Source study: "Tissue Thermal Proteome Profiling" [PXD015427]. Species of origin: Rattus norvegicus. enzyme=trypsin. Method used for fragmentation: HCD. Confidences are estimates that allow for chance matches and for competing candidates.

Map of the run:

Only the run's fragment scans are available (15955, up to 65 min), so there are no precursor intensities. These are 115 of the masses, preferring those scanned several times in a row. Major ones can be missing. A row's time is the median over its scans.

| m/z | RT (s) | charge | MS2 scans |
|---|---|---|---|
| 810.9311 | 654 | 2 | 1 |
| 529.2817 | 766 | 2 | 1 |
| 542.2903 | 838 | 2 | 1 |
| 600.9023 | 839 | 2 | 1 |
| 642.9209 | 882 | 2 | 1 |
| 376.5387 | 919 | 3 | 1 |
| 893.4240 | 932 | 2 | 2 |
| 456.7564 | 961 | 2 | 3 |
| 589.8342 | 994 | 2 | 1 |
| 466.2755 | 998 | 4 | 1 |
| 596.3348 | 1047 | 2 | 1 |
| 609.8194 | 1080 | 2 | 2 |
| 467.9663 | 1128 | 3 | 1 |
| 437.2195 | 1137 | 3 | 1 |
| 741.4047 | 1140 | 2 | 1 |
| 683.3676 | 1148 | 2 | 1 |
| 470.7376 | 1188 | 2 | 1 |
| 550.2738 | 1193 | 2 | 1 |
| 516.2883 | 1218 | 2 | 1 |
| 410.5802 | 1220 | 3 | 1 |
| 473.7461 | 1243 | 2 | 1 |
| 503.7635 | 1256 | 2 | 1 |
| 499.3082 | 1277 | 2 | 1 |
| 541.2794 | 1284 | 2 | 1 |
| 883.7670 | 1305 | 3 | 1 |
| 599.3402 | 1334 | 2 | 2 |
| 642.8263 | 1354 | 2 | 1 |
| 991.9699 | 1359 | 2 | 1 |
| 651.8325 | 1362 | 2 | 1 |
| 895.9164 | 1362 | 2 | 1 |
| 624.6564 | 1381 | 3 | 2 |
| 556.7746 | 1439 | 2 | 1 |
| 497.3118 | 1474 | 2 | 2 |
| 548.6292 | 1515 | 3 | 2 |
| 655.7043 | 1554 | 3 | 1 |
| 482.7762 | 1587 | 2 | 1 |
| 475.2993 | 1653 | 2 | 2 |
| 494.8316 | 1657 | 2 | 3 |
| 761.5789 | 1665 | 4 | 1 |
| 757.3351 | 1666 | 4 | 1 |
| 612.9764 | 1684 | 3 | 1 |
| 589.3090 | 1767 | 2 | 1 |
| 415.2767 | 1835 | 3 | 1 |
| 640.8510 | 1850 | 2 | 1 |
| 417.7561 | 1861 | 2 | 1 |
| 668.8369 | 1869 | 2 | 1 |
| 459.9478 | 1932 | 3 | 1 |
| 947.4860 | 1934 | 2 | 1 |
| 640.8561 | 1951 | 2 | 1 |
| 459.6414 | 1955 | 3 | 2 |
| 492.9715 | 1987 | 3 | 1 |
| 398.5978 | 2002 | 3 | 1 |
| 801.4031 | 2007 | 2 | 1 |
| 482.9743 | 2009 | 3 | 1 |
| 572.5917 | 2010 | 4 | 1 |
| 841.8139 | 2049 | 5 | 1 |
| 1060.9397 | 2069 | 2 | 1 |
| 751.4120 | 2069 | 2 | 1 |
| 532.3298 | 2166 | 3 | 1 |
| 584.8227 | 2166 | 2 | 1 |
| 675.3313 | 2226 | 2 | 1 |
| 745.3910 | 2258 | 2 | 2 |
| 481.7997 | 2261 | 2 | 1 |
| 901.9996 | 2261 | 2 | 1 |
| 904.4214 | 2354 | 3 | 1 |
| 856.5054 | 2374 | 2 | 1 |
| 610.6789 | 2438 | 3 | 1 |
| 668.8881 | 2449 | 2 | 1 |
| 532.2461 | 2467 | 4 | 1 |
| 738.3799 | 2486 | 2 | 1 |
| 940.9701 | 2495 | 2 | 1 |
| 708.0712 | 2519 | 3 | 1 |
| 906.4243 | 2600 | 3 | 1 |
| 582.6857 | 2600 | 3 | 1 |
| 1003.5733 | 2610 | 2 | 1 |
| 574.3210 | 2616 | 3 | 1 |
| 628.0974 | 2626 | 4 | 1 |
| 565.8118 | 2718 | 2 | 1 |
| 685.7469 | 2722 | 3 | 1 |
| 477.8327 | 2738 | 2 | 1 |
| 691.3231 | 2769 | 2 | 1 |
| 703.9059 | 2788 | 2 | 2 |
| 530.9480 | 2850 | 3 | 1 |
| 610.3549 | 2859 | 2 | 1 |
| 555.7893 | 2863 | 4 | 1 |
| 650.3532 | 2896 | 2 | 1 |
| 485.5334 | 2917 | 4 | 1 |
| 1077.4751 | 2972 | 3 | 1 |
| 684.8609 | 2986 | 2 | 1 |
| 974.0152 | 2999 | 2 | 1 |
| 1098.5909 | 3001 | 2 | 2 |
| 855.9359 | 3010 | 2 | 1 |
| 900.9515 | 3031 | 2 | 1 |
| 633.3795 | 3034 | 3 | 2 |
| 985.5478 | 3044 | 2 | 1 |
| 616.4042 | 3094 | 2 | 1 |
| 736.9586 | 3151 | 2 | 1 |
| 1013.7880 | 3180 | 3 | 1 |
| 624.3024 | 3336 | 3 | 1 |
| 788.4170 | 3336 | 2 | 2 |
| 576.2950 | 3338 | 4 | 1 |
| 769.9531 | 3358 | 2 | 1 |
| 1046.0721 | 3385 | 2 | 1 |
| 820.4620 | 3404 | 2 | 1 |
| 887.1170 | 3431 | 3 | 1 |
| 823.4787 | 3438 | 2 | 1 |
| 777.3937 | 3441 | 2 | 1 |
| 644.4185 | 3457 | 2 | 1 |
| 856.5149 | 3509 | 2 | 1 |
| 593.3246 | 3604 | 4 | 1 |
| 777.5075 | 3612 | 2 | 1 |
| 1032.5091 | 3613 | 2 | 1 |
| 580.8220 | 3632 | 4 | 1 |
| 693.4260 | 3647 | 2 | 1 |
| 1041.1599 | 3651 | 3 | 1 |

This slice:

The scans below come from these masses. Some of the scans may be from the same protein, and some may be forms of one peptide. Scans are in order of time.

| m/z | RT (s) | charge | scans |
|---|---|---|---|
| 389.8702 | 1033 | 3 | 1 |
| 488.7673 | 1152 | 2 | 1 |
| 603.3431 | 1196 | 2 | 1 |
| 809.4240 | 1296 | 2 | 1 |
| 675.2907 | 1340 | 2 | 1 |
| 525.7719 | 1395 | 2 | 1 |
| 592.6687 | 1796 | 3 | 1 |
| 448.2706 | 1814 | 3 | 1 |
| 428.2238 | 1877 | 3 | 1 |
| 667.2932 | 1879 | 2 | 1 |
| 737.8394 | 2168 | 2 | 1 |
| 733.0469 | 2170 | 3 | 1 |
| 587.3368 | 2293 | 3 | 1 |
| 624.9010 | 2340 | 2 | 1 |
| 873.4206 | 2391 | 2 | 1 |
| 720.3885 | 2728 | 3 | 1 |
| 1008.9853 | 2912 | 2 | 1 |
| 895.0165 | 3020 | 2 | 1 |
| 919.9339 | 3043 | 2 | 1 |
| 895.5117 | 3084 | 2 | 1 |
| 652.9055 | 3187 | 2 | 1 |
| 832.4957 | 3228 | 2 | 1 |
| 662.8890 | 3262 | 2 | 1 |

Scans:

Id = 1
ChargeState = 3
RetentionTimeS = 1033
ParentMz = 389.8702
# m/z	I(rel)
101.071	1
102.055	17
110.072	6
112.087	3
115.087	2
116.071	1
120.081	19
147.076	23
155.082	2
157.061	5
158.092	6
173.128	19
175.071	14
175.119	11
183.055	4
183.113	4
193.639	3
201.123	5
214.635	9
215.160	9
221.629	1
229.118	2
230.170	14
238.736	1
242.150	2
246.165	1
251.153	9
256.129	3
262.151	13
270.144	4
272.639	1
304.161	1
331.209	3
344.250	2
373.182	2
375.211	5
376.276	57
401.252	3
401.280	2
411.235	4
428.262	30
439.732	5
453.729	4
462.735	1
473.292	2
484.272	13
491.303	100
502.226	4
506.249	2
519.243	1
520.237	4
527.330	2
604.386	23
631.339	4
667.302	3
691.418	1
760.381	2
Sequences that fit:
1. (+229.16)-RDFEESR | 0.85
Fragment matches:
* 102.055 = immonium E
* 112.087 = immonium R-NH3
* 120.081 = immonium F
* 158.092 = y1-NH3
* 175.119 = y1
* 193.639 = b1 2+
* 230.170 = tag ion
* 242.150 = b2-H2O 2+
* 251.153 = b2 2+
* 262.151 = y2
* 373.182 = y3-H2O
* 453.729 = b5 2+
* 484.272 = b2-NH3
* 502.226 = y4-H2O
* 520.237 = y4
* 631.339 = b3-NH3
* 667.302 = y5
* 760.381 = b4-NH3

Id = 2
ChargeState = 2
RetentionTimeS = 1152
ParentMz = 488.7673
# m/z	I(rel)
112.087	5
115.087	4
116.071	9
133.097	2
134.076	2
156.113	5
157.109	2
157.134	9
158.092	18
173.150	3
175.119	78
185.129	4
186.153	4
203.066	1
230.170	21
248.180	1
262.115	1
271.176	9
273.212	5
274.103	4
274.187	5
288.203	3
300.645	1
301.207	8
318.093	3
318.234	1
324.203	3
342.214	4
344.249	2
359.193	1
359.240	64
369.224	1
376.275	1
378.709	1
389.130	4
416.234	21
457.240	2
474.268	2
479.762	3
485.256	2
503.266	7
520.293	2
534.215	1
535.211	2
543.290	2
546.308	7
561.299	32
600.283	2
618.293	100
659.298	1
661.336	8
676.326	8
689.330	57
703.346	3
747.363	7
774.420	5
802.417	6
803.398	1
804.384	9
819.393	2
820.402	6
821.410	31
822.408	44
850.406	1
Sequences that fit:
1. (+229.16)-ADSDAIR | 0.99
Fragment matches:
* 112.087 = immonium R-NH3
* 157.109 = y1-H2O
* 157.134 = internal-AI-CO
* 158.092 = y1-NH3
* 175.119 = y1
* 185.129 = internal-AI
* 203.066 = internal-DS
* 230.170 = tag ion
* 271.176 = y2-NH3
* 273.212 = a1
* 274.103 = internal-SDA
* 288.203 = y2
* 301.207 = b1
* 318.093 = internal-DSD
* 342.214 = y3-NH3
* 359.240 = y3
* 389.130 = internal-DSDA
* 416.234 = b2
* 457.240 = y4-NH3
* 474.268 = y4
* 479.762 = parent-H2O 2+
* 485.256 = b3-H2O
* 503.266 = b3
* 543.290 = y5-H2O
* 561.299 = y5
* 600.283 = b4-H2O
* 618.293 = b4
* 659.298 = y6-NH3
* 661.336 = a5
* 676.326 = y6
* 689.330 = b5
* 774.420 = a6
* 802.417 = b6

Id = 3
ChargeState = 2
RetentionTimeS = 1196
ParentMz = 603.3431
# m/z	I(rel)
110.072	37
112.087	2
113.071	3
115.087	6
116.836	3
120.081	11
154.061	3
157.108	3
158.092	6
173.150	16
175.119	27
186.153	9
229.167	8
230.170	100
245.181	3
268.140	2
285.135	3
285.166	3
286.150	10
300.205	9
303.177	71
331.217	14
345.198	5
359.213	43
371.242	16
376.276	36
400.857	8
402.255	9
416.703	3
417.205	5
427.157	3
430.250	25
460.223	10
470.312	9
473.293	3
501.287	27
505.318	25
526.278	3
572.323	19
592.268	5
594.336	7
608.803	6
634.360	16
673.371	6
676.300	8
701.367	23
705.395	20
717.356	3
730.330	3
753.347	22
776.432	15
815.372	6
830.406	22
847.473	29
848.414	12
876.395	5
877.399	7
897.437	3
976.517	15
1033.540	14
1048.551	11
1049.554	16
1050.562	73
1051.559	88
Sequences that fit:
1. (+229.16)-EAAAEEK(+229.16) | 0.99
Fragment matches:
* 230.170 = tag ion
* 331.217 = a1
* 359.213 = b1
* 376.276 = y1
* 402.255 = a2
* 430.250 = b2
* 473.293 = a3
* 501.287 = b3
* 505.318 = y2
* 572.323 = b4
* 594.336 = parent-H2O 2+
* 634.360 = y3
* 673.371 = a5
* 701.367 = b5
* 705.395 = y4
* 776.432 = y5
* 830.406 = b6
* 847.473 = y6

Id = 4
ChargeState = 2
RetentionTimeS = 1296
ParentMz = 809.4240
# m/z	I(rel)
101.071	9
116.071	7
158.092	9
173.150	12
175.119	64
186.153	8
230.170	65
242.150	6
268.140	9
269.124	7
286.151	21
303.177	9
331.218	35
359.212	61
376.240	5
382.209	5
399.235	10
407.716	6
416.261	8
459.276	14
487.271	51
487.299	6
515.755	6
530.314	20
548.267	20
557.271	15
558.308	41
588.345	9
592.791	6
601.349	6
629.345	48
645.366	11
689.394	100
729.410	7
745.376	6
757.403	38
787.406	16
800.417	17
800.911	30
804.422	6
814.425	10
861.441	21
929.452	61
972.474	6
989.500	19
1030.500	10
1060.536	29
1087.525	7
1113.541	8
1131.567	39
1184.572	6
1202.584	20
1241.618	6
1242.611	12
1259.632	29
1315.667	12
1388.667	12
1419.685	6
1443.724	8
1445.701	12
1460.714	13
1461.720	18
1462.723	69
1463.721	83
Sequences that fit:
1. (+229.16)-EQAAQGDTTALQR | 0.99
Fragment matches:
* 101.071 = immonium Q
* 158.092 = y1-NH3
* 175.119 = y1
* 230.170 = tag ion
* 242.150 = internal-LQ
* 286.151 = y2-NH3
* 303.177 = y2
* 331.218 = a1
* 359.212 = b1
* 399.235 = y3-NH3
* 416.261 = y3
* 459.276 = a2
* 487.271 = b2
* 487.299 = y4
* 530.314 = a3
* 558.308 = b3
* 588.345 = y5
* 601.349 = a4
* 629.345 = b4
* 689.394 = y6
* 729.410 = a5
* 757.403 = b5
* 800.417 = parent-H2O 2+
* 800.911 = parent-NH3 2+
* 804.422 = y7
* 814.425 = b6
* 861.441 = y8
* 929.452 = b7
* 972.474 = y9-NH3
* 989.500 = y9
* 1030.500 = b8
* 1060.536 = y10
* 1113.541 = b9-H2O
* 1184.572 = b10-H2O
* 1202.584 = b10
* 1241.618 = y12-H2O
* 1242.611 = y12-NH3
* 1259.632 = y12
* 1315.667 = b11
* 1443.724 = b12

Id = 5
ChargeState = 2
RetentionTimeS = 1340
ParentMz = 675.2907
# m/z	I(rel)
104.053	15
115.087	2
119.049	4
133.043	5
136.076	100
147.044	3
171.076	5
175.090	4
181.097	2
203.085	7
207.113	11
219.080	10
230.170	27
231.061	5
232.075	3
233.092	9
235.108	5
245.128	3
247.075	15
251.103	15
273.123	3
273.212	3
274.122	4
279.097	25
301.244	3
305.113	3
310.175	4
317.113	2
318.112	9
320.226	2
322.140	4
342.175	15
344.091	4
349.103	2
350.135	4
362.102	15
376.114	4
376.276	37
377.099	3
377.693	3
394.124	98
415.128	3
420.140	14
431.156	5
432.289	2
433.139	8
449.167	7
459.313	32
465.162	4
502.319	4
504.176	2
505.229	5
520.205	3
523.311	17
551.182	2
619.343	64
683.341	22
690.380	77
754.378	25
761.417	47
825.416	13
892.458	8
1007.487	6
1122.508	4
Sequences that fit:
1. YDDMAAC(+57.02)M(+15.99)K(+229.16) | 0.99
Fragment matches:
* 104.053 = immonium M
* 133.043 = immonium C(cam)
* 136.076 = immonium Y
* 175.090 = internal-MA-CO
* 203.085 = internal-MA
* 219.080 = internal-DM-CO
* 230.170 = tag ion
* 231.061 = internal-DD
* 232.075 = internal-AC(+57.02)
* 247.075 = internal-DM
* 251.103 = a2
* 274.122 = internal-MAA
* 279.097 = b2
* 318.112 = internal-DMA
* 362.102 = internal-DDM
* 376.114 = b3-H2O
* 376.276 = y1
* 377.693 = y4 2+
* 394.124 = b3
* 433.139 = internal-DDMA
* 459.313 = y2-CH4SO
* 523.311 = y2
* 619.343 = y3-CH4SO
* 683.341 = y3
* 690.380 = y4-CH4SO
* 754.378 = y4
* 761.417 = y5-CH4SO
* 825.416 = y5
* 892.458 = y6-CH4SO
* 1007.487 = y7-CH4SO
* 1122.508 = y8-CH4SO

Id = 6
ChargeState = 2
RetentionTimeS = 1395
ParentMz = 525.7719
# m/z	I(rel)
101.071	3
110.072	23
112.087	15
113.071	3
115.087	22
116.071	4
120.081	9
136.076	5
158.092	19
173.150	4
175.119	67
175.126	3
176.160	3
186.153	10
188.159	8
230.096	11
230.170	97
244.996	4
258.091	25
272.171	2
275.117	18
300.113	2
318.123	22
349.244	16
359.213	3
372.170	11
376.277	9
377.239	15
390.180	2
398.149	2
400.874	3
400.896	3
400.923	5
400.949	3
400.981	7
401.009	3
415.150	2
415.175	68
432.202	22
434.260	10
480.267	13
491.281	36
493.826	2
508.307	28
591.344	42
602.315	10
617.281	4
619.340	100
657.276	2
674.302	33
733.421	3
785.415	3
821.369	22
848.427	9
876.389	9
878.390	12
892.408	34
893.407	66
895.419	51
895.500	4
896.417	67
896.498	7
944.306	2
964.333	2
Sequences that fit:
1. (+229.16)-FGGQPC(+57.02)R | 0.95
Fragment matches:
* 101.071 = immonium Q
* 112.087 = immonium R-NH3
* 120.081 = immonium F
* 158.092 = y1-NH3
* 175.119 = y1
* 230.170 = tag ion
* 318.123 = y2-NH3
* 349.244 = a1
* 377.239 = b1
* 415.175 = y3-NH3
* 432.202 = y3
* 434.260 = b2
* 491.281 = b3
* 591.344 = a4
* 602.315 = b4-NH3
* 617.281 = y5
* 619.340 = b4
* 657.276 = y6-NH3
* 674.302 = y6

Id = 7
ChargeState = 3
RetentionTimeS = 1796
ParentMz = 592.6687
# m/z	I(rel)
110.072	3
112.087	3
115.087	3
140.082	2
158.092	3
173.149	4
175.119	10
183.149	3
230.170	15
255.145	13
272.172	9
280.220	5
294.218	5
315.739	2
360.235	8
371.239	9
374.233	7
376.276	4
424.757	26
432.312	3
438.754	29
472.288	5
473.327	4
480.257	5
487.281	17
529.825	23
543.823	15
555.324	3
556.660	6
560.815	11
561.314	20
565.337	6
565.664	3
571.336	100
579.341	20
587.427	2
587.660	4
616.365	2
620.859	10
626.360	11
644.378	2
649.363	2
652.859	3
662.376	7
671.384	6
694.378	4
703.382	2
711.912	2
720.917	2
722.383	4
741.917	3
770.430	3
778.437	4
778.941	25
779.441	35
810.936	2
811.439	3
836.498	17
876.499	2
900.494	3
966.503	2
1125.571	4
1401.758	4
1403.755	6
Sequences that fit:
1. (+229.16)-K(+229.16)C(+57.02)EPIAM(+15.99)TVPR | 0.99
Fragment matches:
* 112.087 = immonium R-NH3
* 158.092 = y1-NH3
* 175.119 = y1
* 230.170 = tag ion
* 255.145 = y2-NH3
* 272.172 = y2
* 294.218 = b1 2+
* 371.239 = y3
* 374.233 = b2 2+
* 438.754 = b3 2+
* 472.288 = y4
* 487.281 = b4 2+
* 543.823 = b5 2+
* 555.324 = y5-CH4SO
* 571.336 = parent-CH4SO 3+
* 579.341 = b6 2+
* 587.427 = b1
* 626.360 = y6-CH4SO
* 652.859 = b7 2+
* 694.378 = b8-H2O 2+
* 703.382 = b8 2+
* 836.498 = y8-CH4SO
* 876.499 = b3
* 900.494 = y8
* 1125.571 = y10-CH4SO

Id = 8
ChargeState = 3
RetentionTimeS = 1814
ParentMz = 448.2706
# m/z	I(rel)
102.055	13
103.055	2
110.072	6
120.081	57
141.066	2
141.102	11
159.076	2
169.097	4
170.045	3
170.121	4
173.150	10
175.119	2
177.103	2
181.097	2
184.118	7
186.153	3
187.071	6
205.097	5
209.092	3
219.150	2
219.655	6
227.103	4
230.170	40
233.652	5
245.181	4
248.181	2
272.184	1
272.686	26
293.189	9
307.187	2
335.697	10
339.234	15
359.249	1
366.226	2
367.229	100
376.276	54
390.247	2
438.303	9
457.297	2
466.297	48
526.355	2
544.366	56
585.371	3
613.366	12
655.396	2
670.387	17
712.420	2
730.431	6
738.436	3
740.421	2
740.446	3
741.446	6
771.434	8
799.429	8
Sequences that fit:
1. (+229.16)-HVFGQ(+0.98)PAK(+229.16) | 0.85
Fragment matches:
* 110.072 = immonium H
* 120.081 = immonium F
* 141.102 = internal-PA-CO
* 159.076 = internal-GQ(+0.98)-CO
* 169.097 = internal-PA
* 177.103 = internal-FG-CO
* 184.118 = b1 2+
* 187.071 = internal-GQ(+0.98)
* 205.097 = internal-FG
* 227.103 = internal-Q(+0.98)P
* 230.170 = tag ion
* 233.652 = b2 2+
* 272.686 = y3 2+
* 307.187 = b3 2+
* 335.697 = b4 2+
* 339.234 = a1
* 359.249 = y1-NH3
* 367.229 = b1
* 376.276 = y1
* 438.303 = a2
* 466.297 = b2
* 526.355 = y3-H2O
* 544.366 = y3
* 585.371 = a3
* 613.366 = b3
* 655.396 = y4-H2O
* 670.387 = b4
* 730.431 = y5
* 771.434 = a5
* 799.429 = b5

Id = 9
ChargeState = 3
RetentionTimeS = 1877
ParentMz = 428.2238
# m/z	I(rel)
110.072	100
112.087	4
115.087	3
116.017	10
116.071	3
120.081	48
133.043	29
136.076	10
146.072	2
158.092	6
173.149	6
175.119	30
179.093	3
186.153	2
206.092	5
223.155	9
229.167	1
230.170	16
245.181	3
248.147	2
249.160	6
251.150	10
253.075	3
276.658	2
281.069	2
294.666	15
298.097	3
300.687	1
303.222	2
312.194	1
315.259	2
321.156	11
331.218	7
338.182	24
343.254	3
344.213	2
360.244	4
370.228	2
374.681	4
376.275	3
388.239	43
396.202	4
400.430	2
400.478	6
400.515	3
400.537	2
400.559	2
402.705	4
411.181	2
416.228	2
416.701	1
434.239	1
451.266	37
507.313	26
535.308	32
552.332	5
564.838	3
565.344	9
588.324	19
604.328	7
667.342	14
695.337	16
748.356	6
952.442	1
Sequences that fit:
1. (+229.16)-TGFC(+57.02)HLYR | 0.99
Fragment matches:
* 110.072 = immonium H
* 112.087 = immonium R-NH3
* 120.081 = immonium F
* 133.043 = immonium C(cam)
* 136.076 = immonium Y
* 158.092 = y1-NH3
* 175.119 = y1
* 223.155 = internal-HL-CO
* 230.170 = tag ion
* 251.150 = internal-HL
* 294.666 = y4 2+
* 298.097 = internal-C(+57.02)H
* 303.222 = a1
* 321.156 = y2-NH3
* 331.218 = b1
* 338.182 = y2
* 360.244 = a2
* 370.228 = b2-H2O
* 374.681 = y5 2+
* 388.239 = b2
* 411.181 = internal-C(+57.02)HL
* 416.701 = b5 2+
* 434.239 = y3-NH3
* 451.266 = y3
* 507.313 = a3
* 535.308 = b3
* 588.324 = y4
* 667.342 = a4
* 695.337 = b4
* 748.356 = y5
* 952.442 = y7

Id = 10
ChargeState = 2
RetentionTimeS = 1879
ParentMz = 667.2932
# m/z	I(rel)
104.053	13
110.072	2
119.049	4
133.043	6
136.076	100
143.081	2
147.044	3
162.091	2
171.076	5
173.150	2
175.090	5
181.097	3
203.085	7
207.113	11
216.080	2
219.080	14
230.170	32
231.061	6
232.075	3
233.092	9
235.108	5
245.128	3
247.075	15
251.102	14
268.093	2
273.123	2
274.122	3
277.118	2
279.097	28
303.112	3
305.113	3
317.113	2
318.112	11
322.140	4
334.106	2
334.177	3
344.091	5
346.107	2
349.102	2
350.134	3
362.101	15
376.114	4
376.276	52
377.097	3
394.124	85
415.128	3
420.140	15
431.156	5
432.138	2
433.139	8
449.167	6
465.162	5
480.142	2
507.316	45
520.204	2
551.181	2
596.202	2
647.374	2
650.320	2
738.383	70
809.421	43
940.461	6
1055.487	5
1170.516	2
Against scan 5, this peptide measures about 16.00 Da lighter. Recurring here: that scan's b2, b3 and y1. Moved by the same mass: that scan's y2 to 507.316, y4 to 738.383, y5 to 809.421.
Sequences that fit:
1. YDDMAAC(+57.02)MK(+229.16) | 0.99
Fragment matches:
* 104.053 = immonium M
* 133.043 = immonium C(cam)
* 136.076 = immonium Y
* 143.081 = internal-AA
* 175.090 = internal-MA-CO
* 203.085 = internal-MA
* 219.080 = internal-DM-CO
* 230.170 = tag ion
* 231.061 = internal-DD
* 232.075 = internal-AC(+57.02)
* 247.075 = internal-DM
* 251.102 = a2
* 274.122 = internal-MAA
* 279.097 = b2
* 303.112 = internal-AAC(+57.02)
* 318.112 = internal-DMA
* 362.101 = internal-DDM
* 376.114 = b3-H2O
* 376.276 = y1
* 394.124 = b3
* 433.139 = internal-DDMA
* 507.316 = y2
* 596.202 = b5
* 650.320 = y3-NH3
* 738.383 = y4
* 809.421 = y5
* 940.461 = y6
* 1055.487 = y7
* 1170.516 = y8

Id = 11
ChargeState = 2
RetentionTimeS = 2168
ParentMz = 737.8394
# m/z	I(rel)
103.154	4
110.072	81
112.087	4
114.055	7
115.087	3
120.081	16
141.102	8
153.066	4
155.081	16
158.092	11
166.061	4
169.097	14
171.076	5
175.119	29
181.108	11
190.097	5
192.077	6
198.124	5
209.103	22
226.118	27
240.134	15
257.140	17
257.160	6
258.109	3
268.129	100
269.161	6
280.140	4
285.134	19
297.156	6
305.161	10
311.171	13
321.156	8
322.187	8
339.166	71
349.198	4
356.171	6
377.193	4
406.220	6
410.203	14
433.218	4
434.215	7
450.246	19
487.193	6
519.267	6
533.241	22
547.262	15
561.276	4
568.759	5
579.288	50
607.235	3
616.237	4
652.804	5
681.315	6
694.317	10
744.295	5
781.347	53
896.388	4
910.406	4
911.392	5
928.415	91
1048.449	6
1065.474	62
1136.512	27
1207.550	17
Sequences that fit:
1. (+42.01)-AGPAAHFSDEQFR | 0.99
Fragment matches:
* 110.072 = immonium H
* 112.087 = immonium R-NH3
* 114.055 = b1
* 120.081 = immonium F
* 141.102 = internal-PA-CO
* 153.066 = b2-H2O
* 155.081 = internal-GP
* 158.092 = y1-NH3
* 169.097 = internal-PA
* 171.076 = b2
* 175.119 = y1
* 181.108 = internal-AH-CO
* 209.103 = internal-AH
* 226.118 = internal-GPA
* 240.134 = a3
* 257.140 = internal-HF-CO
* 258.109 = internal-EQ
* 268.129 = b3
* 280.140 = internal-AAH
* 285.134 = internal-HF
* 297.156 = internal-GPAA
* 305.161 = y2-NH3
* 311.171 = a4
* 321.156 = b4-H2O
* 322.187 = y2
* 339.166 = b4
* 356.171 = internal-AHF
* 377.193 = internal-PAAH
* 410.203 = b5
* 433.218 = y3-NH3
* 450.246 = y3
* 487.193 = internal-HFSD
* 519.267 = a6
* 533.241 = y8 2+
* 547.262 = b6
* 561.276 = y4-H2O
* 568.759 = y9 2+
* 579.288 = y4
* 652.804 = y11 2+
* 681.315 = y12 2+
* 694.317 = y5
* 896.388 = b9
* 910.406 = y7-H2O
* 911.392 = y7-NH3
* 928.415 = y7
* 1048.449 = y8-NH3
* 1065.474 = y8
* 1136.512 = y9
* 1207.550 = y10

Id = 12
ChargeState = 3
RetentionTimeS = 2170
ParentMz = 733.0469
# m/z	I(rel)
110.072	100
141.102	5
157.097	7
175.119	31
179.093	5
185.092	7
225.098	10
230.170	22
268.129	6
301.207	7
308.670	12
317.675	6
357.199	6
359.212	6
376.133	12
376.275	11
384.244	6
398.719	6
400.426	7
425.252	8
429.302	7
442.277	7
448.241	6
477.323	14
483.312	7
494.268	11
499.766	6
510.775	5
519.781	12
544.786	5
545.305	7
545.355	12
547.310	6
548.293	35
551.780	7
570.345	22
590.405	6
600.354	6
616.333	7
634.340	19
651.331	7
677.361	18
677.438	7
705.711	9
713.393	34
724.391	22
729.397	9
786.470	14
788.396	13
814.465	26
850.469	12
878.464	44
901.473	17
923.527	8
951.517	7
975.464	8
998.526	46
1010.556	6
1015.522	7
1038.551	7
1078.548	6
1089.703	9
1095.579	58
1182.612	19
Sequences that fit:
1. (+229.16)-AM(+15.99)VSPFHSPPSTPSSPGIR | 0.99
Fragment matches:
* 110.072 = immonium H
* 157.097 = internal-SP-CO
* 175.119 = y1
* 185.092 = internal-SP
* 225.098 = internal-HS
* 230.170 = tag ion
* 301.207 = b1
* 357.199 = y7 2+
* 384.244 = b2-CH4SO
* 398.719 = y8-H2O 2+
* 425.252 = y4-NH3
* 442.277 = y4
* 448.241 = b2
* 483.312 = b3-CH4SO
* 499.766 = y10 2+
* 547.310 = b3
* 548.293 = y11 2+
* 551.780 = b8 2+
* 570.345 = b4-CH4SO
* 634.340 = b4
* 651.331 = y13-H2O 2+
* 713.393 = y7
* 814.465 = b6-CH4SO
* 850.469 = a6
* 878.464 = b6
* 901.473 = y9
* 998.526 = y10
* 1015.522 = b7
* 1038.551 = b8-CH4SO
* 1078.548 = y11-NH3
* 1095.579 = y11
* 1182.612 = y12

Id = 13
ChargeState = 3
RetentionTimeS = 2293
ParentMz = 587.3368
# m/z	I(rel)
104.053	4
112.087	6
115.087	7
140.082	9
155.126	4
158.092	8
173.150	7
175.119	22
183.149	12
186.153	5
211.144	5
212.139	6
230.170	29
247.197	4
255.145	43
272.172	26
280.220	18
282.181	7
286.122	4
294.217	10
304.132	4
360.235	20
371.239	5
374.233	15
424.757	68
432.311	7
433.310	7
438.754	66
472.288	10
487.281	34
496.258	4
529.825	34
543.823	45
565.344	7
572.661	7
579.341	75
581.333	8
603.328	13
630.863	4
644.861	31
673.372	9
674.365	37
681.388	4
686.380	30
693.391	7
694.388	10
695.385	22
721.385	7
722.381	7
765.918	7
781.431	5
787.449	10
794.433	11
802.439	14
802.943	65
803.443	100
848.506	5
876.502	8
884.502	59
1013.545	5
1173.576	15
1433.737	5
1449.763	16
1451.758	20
Against scan 7, this peptide measures about 16.00 Da lighter. Recurring here: that scan's b3 2+, b4 2+, b5 2+, b6 2+, y1, y2, y3 and y4. Shifted by that mass, divided by the ion's charge: scan 7's b7 2+ to 644.861, b8 2+ to 695.385, y8 to 884.502.
Sequences that fit:
1. (+229.16)-K(+229.16)C(+57.02)EPIAMTVPR | 0.99
Fragment matches:
* 104.053 = immonium M
* 112.087 = immonium R-NH3
* 158.092 = y1-NH3
* 175.119 = y1
* 183.149 = internal-PI-CO
* 211.144 = internal-PI
* 230.170 = tag ion
* 255.145 = y2-NH3
* 272.172 = y2
* 282.181 = internal-PIA
* 286.122 = internal-AMT-H2O
* 294.217 = b1 2+
* 304.132 = internal-AMT
* 371.239 = y3
* 374.233 = b2 2+
* 438.754 = b3 2+
* 472.288 = y4
* 487.281 = b4 2+
* 543.823 = b5 2+
* 579.341 = b6 2+
* 581.333 = parent-H2O 3+
* 603.328 = y5
* 644.861 = b7 2+
* 674.365 = y6
* 686.380 = b8-H2O 2+
* 695.385 = b8 2+
* 787.449 = y7
* 848.506 = a3
* 876.502 = b3
* 884.502 = y8
* 1013.545 = y9
* 1173.576 = y10

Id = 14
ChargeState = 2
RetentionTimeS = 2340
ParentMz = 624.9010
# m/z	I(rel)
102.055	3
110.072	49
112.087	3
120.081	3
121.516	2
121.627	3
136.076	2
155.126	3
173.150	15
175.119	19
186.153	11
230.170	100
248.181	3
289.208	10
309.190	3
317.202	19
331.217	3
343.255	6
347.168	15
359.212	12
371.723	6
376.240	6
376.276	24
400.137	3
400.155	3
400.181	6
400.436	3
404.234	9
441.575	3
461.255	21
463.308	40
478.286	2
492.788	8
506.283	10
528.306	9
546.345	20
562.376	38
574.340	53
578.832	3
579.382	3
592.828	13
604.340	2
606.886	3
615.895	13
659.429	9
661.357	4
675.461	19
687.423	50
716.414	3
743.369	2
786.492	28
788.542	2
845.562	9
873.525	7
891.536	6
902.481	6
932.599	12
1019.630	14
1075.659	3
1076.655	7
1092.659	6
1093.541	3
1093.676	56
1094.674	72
Sequences that fit:
1. (+229.16)-SSGLIVSK(+229.16) | 0.99
Fragment matches:
* 230.170 = tag ion
* 289.208 = a1
* 317.202 = b1
* 376.240 = a2
* 376.276 = y1
* 404.234 = b2
* 461.255 = b3
* 463.308 = y2
* 546.345 = a4
* 562.376 = y3
* 574.340 = b4
* 615.895 = parent-H2O 2+
* 659.429 = a5
* 675.461 = y4
* 687.423 = b5
* 786.492 = b6
* 788.542 = y5
* 845.562 = y6
* 873.525 = b7
* 932.599 = y7

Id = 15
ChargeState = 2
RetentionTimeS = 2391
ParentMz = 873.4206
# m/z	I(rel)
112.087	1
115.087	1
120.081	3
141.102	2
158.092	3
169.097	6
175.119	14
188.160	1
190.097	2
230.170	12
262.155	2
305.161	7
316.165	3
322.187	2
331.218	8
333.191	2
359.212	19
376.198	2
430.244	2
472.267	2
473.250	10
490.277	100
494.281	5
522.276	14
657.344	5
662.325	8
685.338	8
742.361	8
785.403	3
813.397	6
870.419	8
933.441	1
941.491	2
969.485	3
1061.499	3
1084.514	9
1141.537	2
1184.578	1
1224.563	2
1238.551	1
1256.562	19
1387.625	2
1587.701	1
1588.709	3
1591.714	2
Sequences that fit:
1. (+229.16)-EYYGAGVDGDPAFR | 0.99
Fragment matches:
* 112.087 = immonium R-NH3
* 120.081 = immonium F
* 141.102 = internal-PA-CO
* 158.092 = y1-NH3
* 169.097 = internal-PA
* 175.119 = y1
* 230.170 = tag ion
* 305.161 = y2-NH3
* 316.165 = internal-PAF
* 322.187 = y2
* 331.218 = a1
* 359.212 = b1
* 376.198 = y3-NH3
* 472.267 = y4-H2O
* 473.250 = y4-NH3
* 490.277 = y4
* 494.281 = a2
* 522.276 = b2
* 657.344 = a3
* 662.325 = y6
* 685.338 = b3
* 742.361 = b4
* 785.403 = a5
* 813.397 = b5
* 870.419 = b6
* 933.441 = y9
* 941.491 = a7
* 969.485 = b7
* 1061.499 = y11
* 1084.514 = b8
* 1141.537 = b9
* 1224.563 = y12
* 1238.551 = b10-H2O
* 1256.562 = b10
* 1387.625 = y13

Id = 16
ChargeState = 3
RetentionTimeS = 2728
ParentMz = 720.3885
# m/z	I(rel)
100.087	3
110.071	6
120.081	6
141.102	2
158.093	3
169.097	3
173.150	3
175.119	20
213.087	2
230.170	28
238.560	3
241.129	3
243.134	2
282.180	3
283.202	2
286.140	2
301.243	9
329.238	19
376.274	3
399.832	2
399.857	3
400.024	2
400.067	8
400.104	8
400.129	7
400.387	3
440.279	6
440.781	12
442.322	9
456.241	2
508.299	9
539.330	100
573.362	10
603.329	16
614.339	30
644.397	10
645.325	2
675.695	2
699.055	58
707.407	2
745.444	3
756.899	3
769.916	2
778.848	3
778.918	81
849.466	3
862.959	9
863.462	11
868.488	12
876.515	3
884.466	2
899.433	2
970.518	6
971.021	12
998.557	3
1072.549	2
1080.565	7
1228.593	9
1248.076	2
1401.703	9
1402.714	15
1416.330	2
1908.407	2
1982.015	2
Sequences that fit: unassigned

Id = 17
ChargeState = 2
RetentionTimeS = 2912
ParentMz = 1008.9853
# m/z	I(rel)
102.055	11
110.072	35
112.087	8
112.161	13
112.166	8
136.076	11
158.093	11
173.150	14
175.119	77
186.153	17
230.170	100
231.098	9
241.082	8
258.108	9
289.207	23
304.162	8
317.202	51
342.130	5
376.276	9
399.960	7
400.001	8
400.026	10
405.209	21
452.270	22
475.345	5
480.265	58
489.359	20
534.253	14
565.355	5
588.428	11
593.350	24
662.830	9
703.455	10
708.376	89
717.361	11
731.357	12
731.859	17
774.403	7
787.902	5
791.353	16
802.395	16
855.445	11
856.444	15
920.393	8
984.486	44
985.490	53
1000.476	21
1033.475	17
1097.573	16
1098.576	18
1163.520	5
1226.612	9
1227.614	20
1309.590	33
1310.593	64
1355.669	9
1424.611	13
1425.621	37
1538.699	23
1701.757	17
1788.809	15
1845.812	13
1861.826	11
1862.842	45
Sequences that fit:
1. (+229.16)-SYIDFEIEQEETER | 0.99
Fragment matches:
* 102.055 = immonium E
* 112.087 = immonium R-NH3
* 136.076 = immonium Y
* 158.093 = y1-NH3
* 175.119 = y1
* 230.170 = tag ion
* 231.098 = internal-ET
* 258.108 = internal-EQ
* 289.207 = a1
* 304.162 = y2
* 317.202 = b1
* 405.209 = y3
* 452.270 = a2
* 480.265 = b2
* 534.253 = y4
* 565.355 = a3
* 593.350 = b3
* 708.376 = b4
* 791.353 = y6
* 855.445 = b5
* 920.393 = y7
* 984.486 = b6
* 985.490 = b6 isotope
* 1000.476 = parent-NH3 2+
* 1033.475 = y8
* 1097.573 = b7
* 1098.576 = b7 isotope
* 1226.612 = b8
* 1309.590 = y10
* 1424.611 = y11

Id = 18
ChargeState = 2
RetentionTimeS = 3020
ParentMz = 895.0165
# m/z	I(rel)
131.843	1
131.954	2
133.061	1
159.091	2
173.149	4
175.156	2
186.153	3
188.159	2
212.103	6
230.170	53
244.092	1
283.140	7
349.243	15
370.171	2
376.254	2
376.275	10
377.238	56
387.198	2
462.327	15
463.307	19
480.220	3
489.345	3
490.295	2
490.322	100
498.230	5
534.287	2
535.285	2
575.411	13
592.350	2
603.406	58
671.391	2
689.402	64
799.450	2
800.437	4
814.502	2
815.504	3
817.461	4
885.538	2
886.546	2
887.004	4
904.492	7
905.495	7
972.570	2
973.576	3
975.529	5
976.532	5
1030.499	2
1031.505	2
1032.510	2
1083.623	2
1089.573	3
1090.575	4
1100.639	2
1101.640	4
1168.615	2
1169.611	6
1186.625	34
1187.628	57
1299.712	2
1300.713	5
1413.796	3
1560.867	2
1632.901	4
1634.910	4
Sequences that fit:
1. (+229.16)-FLIPNASQPESK(+229.16) | 0.99
Fragment matches:
* 212.103 = internal-PN
* 230.170 = tag ion
* 283.140 = internal-PNA
* 349.243 = a1
* 370.171 = internal-PNAS
* 376.275 = y1
* 377.238 = b1
* 462.327 = a2
* 463.307 = y2
* 490.322 = b2
* 498.230 = internal-PNASQ
* 575.411 = a3
* 592.350 = y3
* 603.406 = b3
* 671.391 = y4-H2O
* 689.402 = y4
* 799.450 = y5-H2O
* 800.437 = y5-NH3
* 814.502 = b5
* 817.461 = y5
* 885.538 = b6
* 904.492 = y6
* 905.495 = y6 isotope
* 972.570 = b7
* 975.529 = y7
* 976.532 = y7 isotope
* 1089.573 = y8
* 1090.575 = y8 isotope
* 1100.639 = b8
* 1168.615 = y9-H2O
* 1186.625 = y9
* 1299.712 = y10

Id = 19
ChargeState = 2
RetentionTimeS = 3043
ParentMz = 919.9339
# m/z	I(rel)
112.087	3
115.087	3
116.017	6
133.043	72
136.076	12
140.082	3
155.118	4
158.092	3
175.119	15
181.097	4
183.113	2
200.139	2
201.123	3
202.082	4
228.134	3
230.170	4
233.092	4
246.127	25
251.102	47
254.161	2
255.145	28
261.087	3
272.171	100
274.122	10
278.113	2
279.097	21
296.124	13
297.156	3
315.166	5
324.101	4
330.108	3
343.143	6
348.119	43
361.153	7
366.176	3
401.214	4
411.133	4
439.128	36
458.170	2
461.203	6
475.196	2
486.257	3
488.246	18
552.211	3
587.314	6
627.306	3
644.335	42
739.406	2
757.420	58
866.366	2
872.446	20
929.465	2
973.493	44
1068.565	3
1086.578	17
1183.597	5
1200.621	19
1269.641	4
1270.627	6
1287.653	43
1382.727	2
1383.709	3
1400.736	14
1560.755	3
Sequences that fit:
1. DYC(+57.02)LSNLTDIGVSEPR | 0.99
Fragment matches:
* 112.087 = immonium R-NH3
* 133.043 = immonium C(cam)
* 136.076 = immonium Y
* 158.092 = y1-NH3
* 175.119 = y1
* 183.113 = internal-LS-H2O
* 200.139 = internal-NL-CO
* 201.123 = internal-LS
* 202.082 = internal-SN
* 228.134 = internal-NL
* 246.127 = internal-C(+57.02)L-CO
* 251.102 = a2
* 254.161 = y2-H2O
* 255.145 = y2-NH3
* 261.087 = b2-H2O
* 272.171 = y2
* 274.122 = internal-C(+57.02)L
* 279.097 = b2
* 297.156 = internal-LSN-H2O
* 315.166 = internal-LSN
* 324.101 = internal-YC(+57.02)
* 343.143 = internal-C(+57.02)LS-H2O
* 361.153 = internal-C(+57.02)LS
* 401.214 = y3
* 411.133 = a3
* 439.128 = b3
* 475.196 = internal-C(+57.02)LSN
* 488.246 = y4
* 552.211 = b4
* 587.314 = y5
* 627.306 = y6-NH3
* 644.335 = y6
* 739.406 = y7-H2O
* 757.420 = y7
* 866.366 = b7
* 872.446 = y8
* 973.493 = y9
* 1068.565 = y10-H2O
* 1086.578 = y10
* 1183.597 = y11-NH3
* 1200.621 = y11
* 1269.641 = y12-H2O
* 1270.627 = y12-NH3
* 1287.653 = y12
* 1382.727 = y13-H2O
* 1383.709 = y13-NH3
* 1400.736 = y13
* 1560.755 = y14

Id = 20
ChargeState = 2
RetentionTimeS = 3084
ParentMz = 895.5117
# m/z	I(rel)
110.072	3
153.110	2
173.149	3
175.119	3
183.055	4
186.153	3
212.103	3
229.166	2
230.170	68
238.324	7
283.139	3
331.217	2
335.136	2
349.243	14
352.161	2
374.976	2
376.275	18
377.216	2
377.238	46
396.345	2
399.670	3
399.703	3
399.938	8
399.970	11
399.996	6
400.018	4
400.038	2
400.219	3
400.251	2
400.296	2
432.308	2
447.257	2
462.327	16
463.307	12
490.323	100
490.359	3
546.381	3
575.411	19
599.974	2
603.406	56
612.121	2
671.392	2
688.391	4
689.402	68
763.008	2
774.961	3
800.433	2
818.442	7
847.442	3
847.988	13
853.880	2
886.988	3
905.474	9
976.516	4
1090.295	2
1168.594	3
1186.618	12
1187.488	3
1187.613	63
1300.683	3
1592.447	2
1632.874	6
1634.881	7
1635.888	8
Against scan 18, the neutral mass is about 0.99 Da heavier. Recurring here: scan 18's b1, b2, b3, y1, y2 and y4. Shifted by that mass: scan 18's y5 to 818.442, y6 to 905.474, y7 to 976.516, y9 to 1187.613, y10 to 1300.683.
Sequences that fit:
1. (+229.16)-FLIPNASQ(+0.98)PESK(+229.16) | 0.99
Fragment matches:
* 212.103 = internal-PN
* 230.170 = tag ion
* 283.139 = internal-PNA
* 349.243 = a1
* 376.275 = y1
* 377.238 = b1
* 462.327 = a2
* 463.307 = y2
* 490.323 = b2
* 575.411 = a3
* 603.406 = b3
* 671.392 = y4-H2O
* 689.402 = y4
* 800.433 = y5-H2O
* 818.442 = y5
* 886.988 = parent-NH3 2+
* 905.474 = y6
* 976.516 = y7
* 1187.613 = y9
* 1300.683 = y10

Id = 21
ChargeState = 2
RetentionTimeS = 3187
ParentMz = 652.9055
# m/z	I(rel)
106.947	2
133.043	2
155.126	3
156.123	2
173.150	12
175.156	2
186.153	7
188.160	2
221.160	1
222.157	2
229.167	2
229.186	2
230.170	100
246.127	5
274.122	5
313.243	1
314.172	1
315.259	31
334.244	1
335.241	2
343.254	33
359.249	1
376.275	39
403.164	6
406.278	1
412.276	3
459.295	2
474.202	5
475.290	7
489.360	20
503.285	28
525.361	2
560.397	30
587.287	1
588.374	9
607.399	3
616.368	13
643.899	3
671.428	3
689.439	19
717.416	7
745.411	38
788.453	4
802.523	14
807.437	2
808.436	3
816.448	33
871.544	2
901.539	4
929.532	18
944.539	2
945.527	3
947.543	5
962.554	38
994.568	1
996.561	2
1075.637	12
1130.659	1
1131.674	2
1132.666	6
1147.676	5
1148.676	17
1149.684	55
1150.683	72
Sequences that fit:
1. (+229.16)-IC(+57.02)LEALK(+229.16) | 0.99
Fragment matches:
* 133.043 = immonium C(cam)
* 230.170 = tag ion
* 246.127 = internal-C(+57.02)L-CO
* 274.122 = internal-C(+57.02)L
* 314.172 = internal-LEA
* 315.259 = a1
* 343.254 = b1
* 359.249 = y1-NH3
* 376.275 = y1
* 403.164 = internal-C(+57.02)LE
* 474.202 = internal-C(+57.02)LEA
* 475.290 = a2
* 489.360 = y2
* 503.285 = b2
* 560.397 = y3
* 588.374 = a3
* 616.368 = b3
* 643.899 = parent-H2O 2+
* 671.428 = y4-H2O
* 689.439 = y4
* 717.416 = a4
* 745.411 = b4
* 788.453 = a5
* 802.523 = y5
* 816.448 = b5
* 901.539 = a6
* 929.532 = b6
* 944.539 = y6-H2O
* 945.527 = y6-NH3
* 962.554 = y6

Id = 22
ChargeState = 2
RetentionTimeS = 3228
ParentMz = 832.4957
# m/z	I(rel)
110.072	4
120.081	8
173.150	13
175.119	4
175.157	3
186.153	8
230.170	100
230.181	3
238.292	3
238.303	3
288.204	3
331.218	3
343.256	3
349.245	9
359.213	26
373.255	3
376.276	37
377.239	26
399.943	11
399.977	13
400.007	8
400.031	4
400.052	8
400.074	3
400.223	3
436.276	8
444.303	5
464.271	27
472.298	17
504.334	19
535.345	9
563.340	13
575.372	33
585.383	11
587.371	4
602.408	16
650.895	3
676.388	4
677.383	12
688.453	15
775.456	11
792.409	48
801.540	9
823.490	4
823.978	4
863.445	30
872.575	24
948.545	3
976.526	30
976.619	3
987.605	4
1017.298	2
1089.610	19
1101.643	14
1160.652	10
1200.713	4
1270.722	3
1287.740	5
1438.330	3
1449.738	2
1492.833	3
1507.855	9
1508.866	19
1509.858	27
Sequences that fit:
1. (+229.16)-FSVNDALLAQK(+229.16) | 0.99
Fragment matches:
* 120.081 = immonium F
* 230.170 = tag ion
* 349.245 = a1
* 376.276 = y1
* 377.239 = b1
* 436.276 = a2
* 464.271 = b2
* 504.334 = y2
* 535.345 = a3
* 563.340 = b3
* 575.372 = y3
* 677.383 = b4
* 688.453 = y4
* 792.409 = b5
* 801.540 = y5
* 823.490 = parent-H2O 2+
* 823.978 = parent-NH3 2+
* 863.445 = b6
* 872.575 = y6
* 976.526 = b7
* 987.605 = y7
* 1089.610 = b8
* 1101.643 = y8
* 1160.652 = b9
* 1200.713 = y9
* 1287.740 = y10

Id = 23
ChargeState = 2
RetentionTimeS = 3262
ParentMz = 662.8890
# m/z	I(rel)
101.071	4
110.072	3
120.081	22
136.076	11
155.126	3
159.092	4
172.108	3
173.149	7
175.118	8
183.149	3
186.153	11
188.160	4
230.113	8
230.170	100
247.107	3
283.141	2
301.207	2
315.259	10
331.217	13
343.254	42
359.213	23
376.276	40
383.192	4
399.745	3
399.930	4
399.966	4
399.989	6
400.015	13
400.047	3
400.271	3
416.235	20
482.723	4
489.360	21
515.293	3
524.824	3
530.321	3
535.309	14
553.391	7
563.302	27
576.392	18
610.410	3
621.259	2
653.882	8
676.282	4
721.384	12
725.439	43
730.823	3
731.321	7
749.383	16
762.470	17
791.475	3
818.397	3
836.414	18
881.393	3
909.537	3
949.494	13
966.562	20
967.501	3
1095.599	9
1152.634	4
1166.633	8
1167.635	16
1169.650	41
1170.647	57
Sequences that fit:
1. (+229.16)-EGFWSLK(+229.16) | 0.99
Fragment matches:
* 120.081 = immonium F
* 159.092 = immonium W
* 230.170 = tag ion
* 331.217 = a1
* 359.213 = b1
* 376.276 = y1
* 416.235 = b2
* 489.360 = y2
* 535.309 = a3
* 563.302 = b3
* 576.392 = y3
* 653.882 = parent-H2O 2+
* 721.384 = a4
* 749.383 = b4
* 762.470 = y4
* 818.397 = b5-H2O
* 836.414 = b5
* 909.537 = y5
* 949.494 = b6
* 966.562 = y6

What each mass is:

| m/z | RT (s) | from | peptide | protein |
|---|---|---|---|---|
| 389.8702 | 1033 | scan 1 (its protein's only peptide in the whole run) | (+229.16)-RDFEESR | Nebl (rests on one peptide) |
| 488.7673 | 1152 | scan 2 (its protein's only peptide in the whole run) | (+229.16)-ADSDAIR | Mpp1 (rests on one peptide) |
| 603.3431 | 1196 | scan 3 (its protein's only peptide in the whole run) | (+229.16)-EAAAEEK(+229.16) | Mad1l1 (rests on one peptide) |
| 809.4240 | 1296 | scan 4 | (+229.16)-EQAAQGDTTALQR | Utrn |
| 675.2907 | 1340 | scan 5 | YDDMAAC(+57.02)M(+15.99)K(+229.16) | Ywhaz |
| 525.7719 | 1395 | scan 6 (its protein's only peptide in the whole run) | (+229.16)-FGGQPC(+57.02)R | Fam53b (rests on one peptide) |
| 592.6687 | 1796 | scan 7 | (+229.16)-K(+229.16)C(+57.02)EPIAM(+15.99)TVPR | Coro1a |
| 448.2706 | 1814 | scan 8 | (+229.16)-HVFGQ(+0.98)PAK(+229.16) | Coro1a |
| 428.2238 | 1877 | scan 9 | (+229.16)-TGFC(+57.02)HLYR | Dpp9 |
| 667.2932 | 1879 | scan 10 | YDDMAAC(+57.02)MK(+229.16) | Ywhaz |
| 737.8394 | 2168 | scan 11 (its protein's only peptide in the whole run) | (+42.01)-AGPAAHFSDEQFR | Pctp (rests on one peptide) |
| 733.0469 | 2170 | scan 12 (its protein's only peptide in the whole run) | (+229.16)-AM(+15.99)VSPFHSPPSTPSSPGIR | Rcsd1 (rests on one peptide) |
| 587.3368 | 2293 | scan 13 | (+229.16)-K(+229.16)C(+57.02)EPIAMTVPR | Coro1a |
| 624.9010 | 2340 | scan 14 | (+229.16)-SSGLIVSK(+229.16) | Dpp9 |
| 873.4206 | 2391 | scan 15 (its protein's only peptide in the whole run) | (+229.16)-EYYGAGVDGDPAFR | Pglyrp2 (rests on one peptide) |
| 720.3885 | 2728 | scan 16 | not assigned | - |
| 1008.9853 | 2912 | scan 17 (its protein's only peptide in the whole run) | (+229.16)-SYIDFEIEQEETER | Crnkl1 (rests on one peptide) |
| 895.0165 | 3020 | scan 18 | (+229.16)-FLIPNASQPESK(+229.16) | Ywhaz |
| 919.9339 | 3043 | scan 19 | DYC(+57.02)LSNLTDIGVSEPR | Ifi47 |
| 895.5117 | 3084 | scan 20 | (+229.16)-FLIPNASQ(+0.98)PESK(+229.16) | Ywhaz |
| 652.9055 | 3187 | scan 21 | (+229.16)-IC(+57.02)LEALK(+229.16) | Ifi47 |
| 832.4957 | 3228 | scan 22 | (+229.16)-FSVNDALLAQK(+229.16) | Ifi47 |
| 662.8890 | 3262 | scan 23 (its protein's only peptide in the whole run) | (+229.16)-EGFWSLK(+229.16) | Srcap (rests on one peptide) |

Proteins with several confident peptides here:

- Scans 5, 10, 18 and 20: 2 peptides of 14-3-3 protein zeta/delta (Ywhaz, P63102). These scans cover residues 19-27 and 104-115 of its 245 residues.
- Scans 7, 8 and 13: 2 peptides of Coronin-1A (Coro1a, Q91ZN1). These scans cover residues 13-20 and 344-354 of its 461 residues.
- Scans 9 and 14: 2 peptides of dipeptidyl-peptidase IV (Dpp9, A0A8I6GBE0). These scans cover residues 142-149 and 547-554 of its 961 residues.
- Scans 19, 21 and 22: 3 peptides of Interferon gamma inducible protein, isoform CRA_a (Ifi47, A6HDU9). These scans cover residues 177-187, 228-243 and 299-305 of its 432 residues.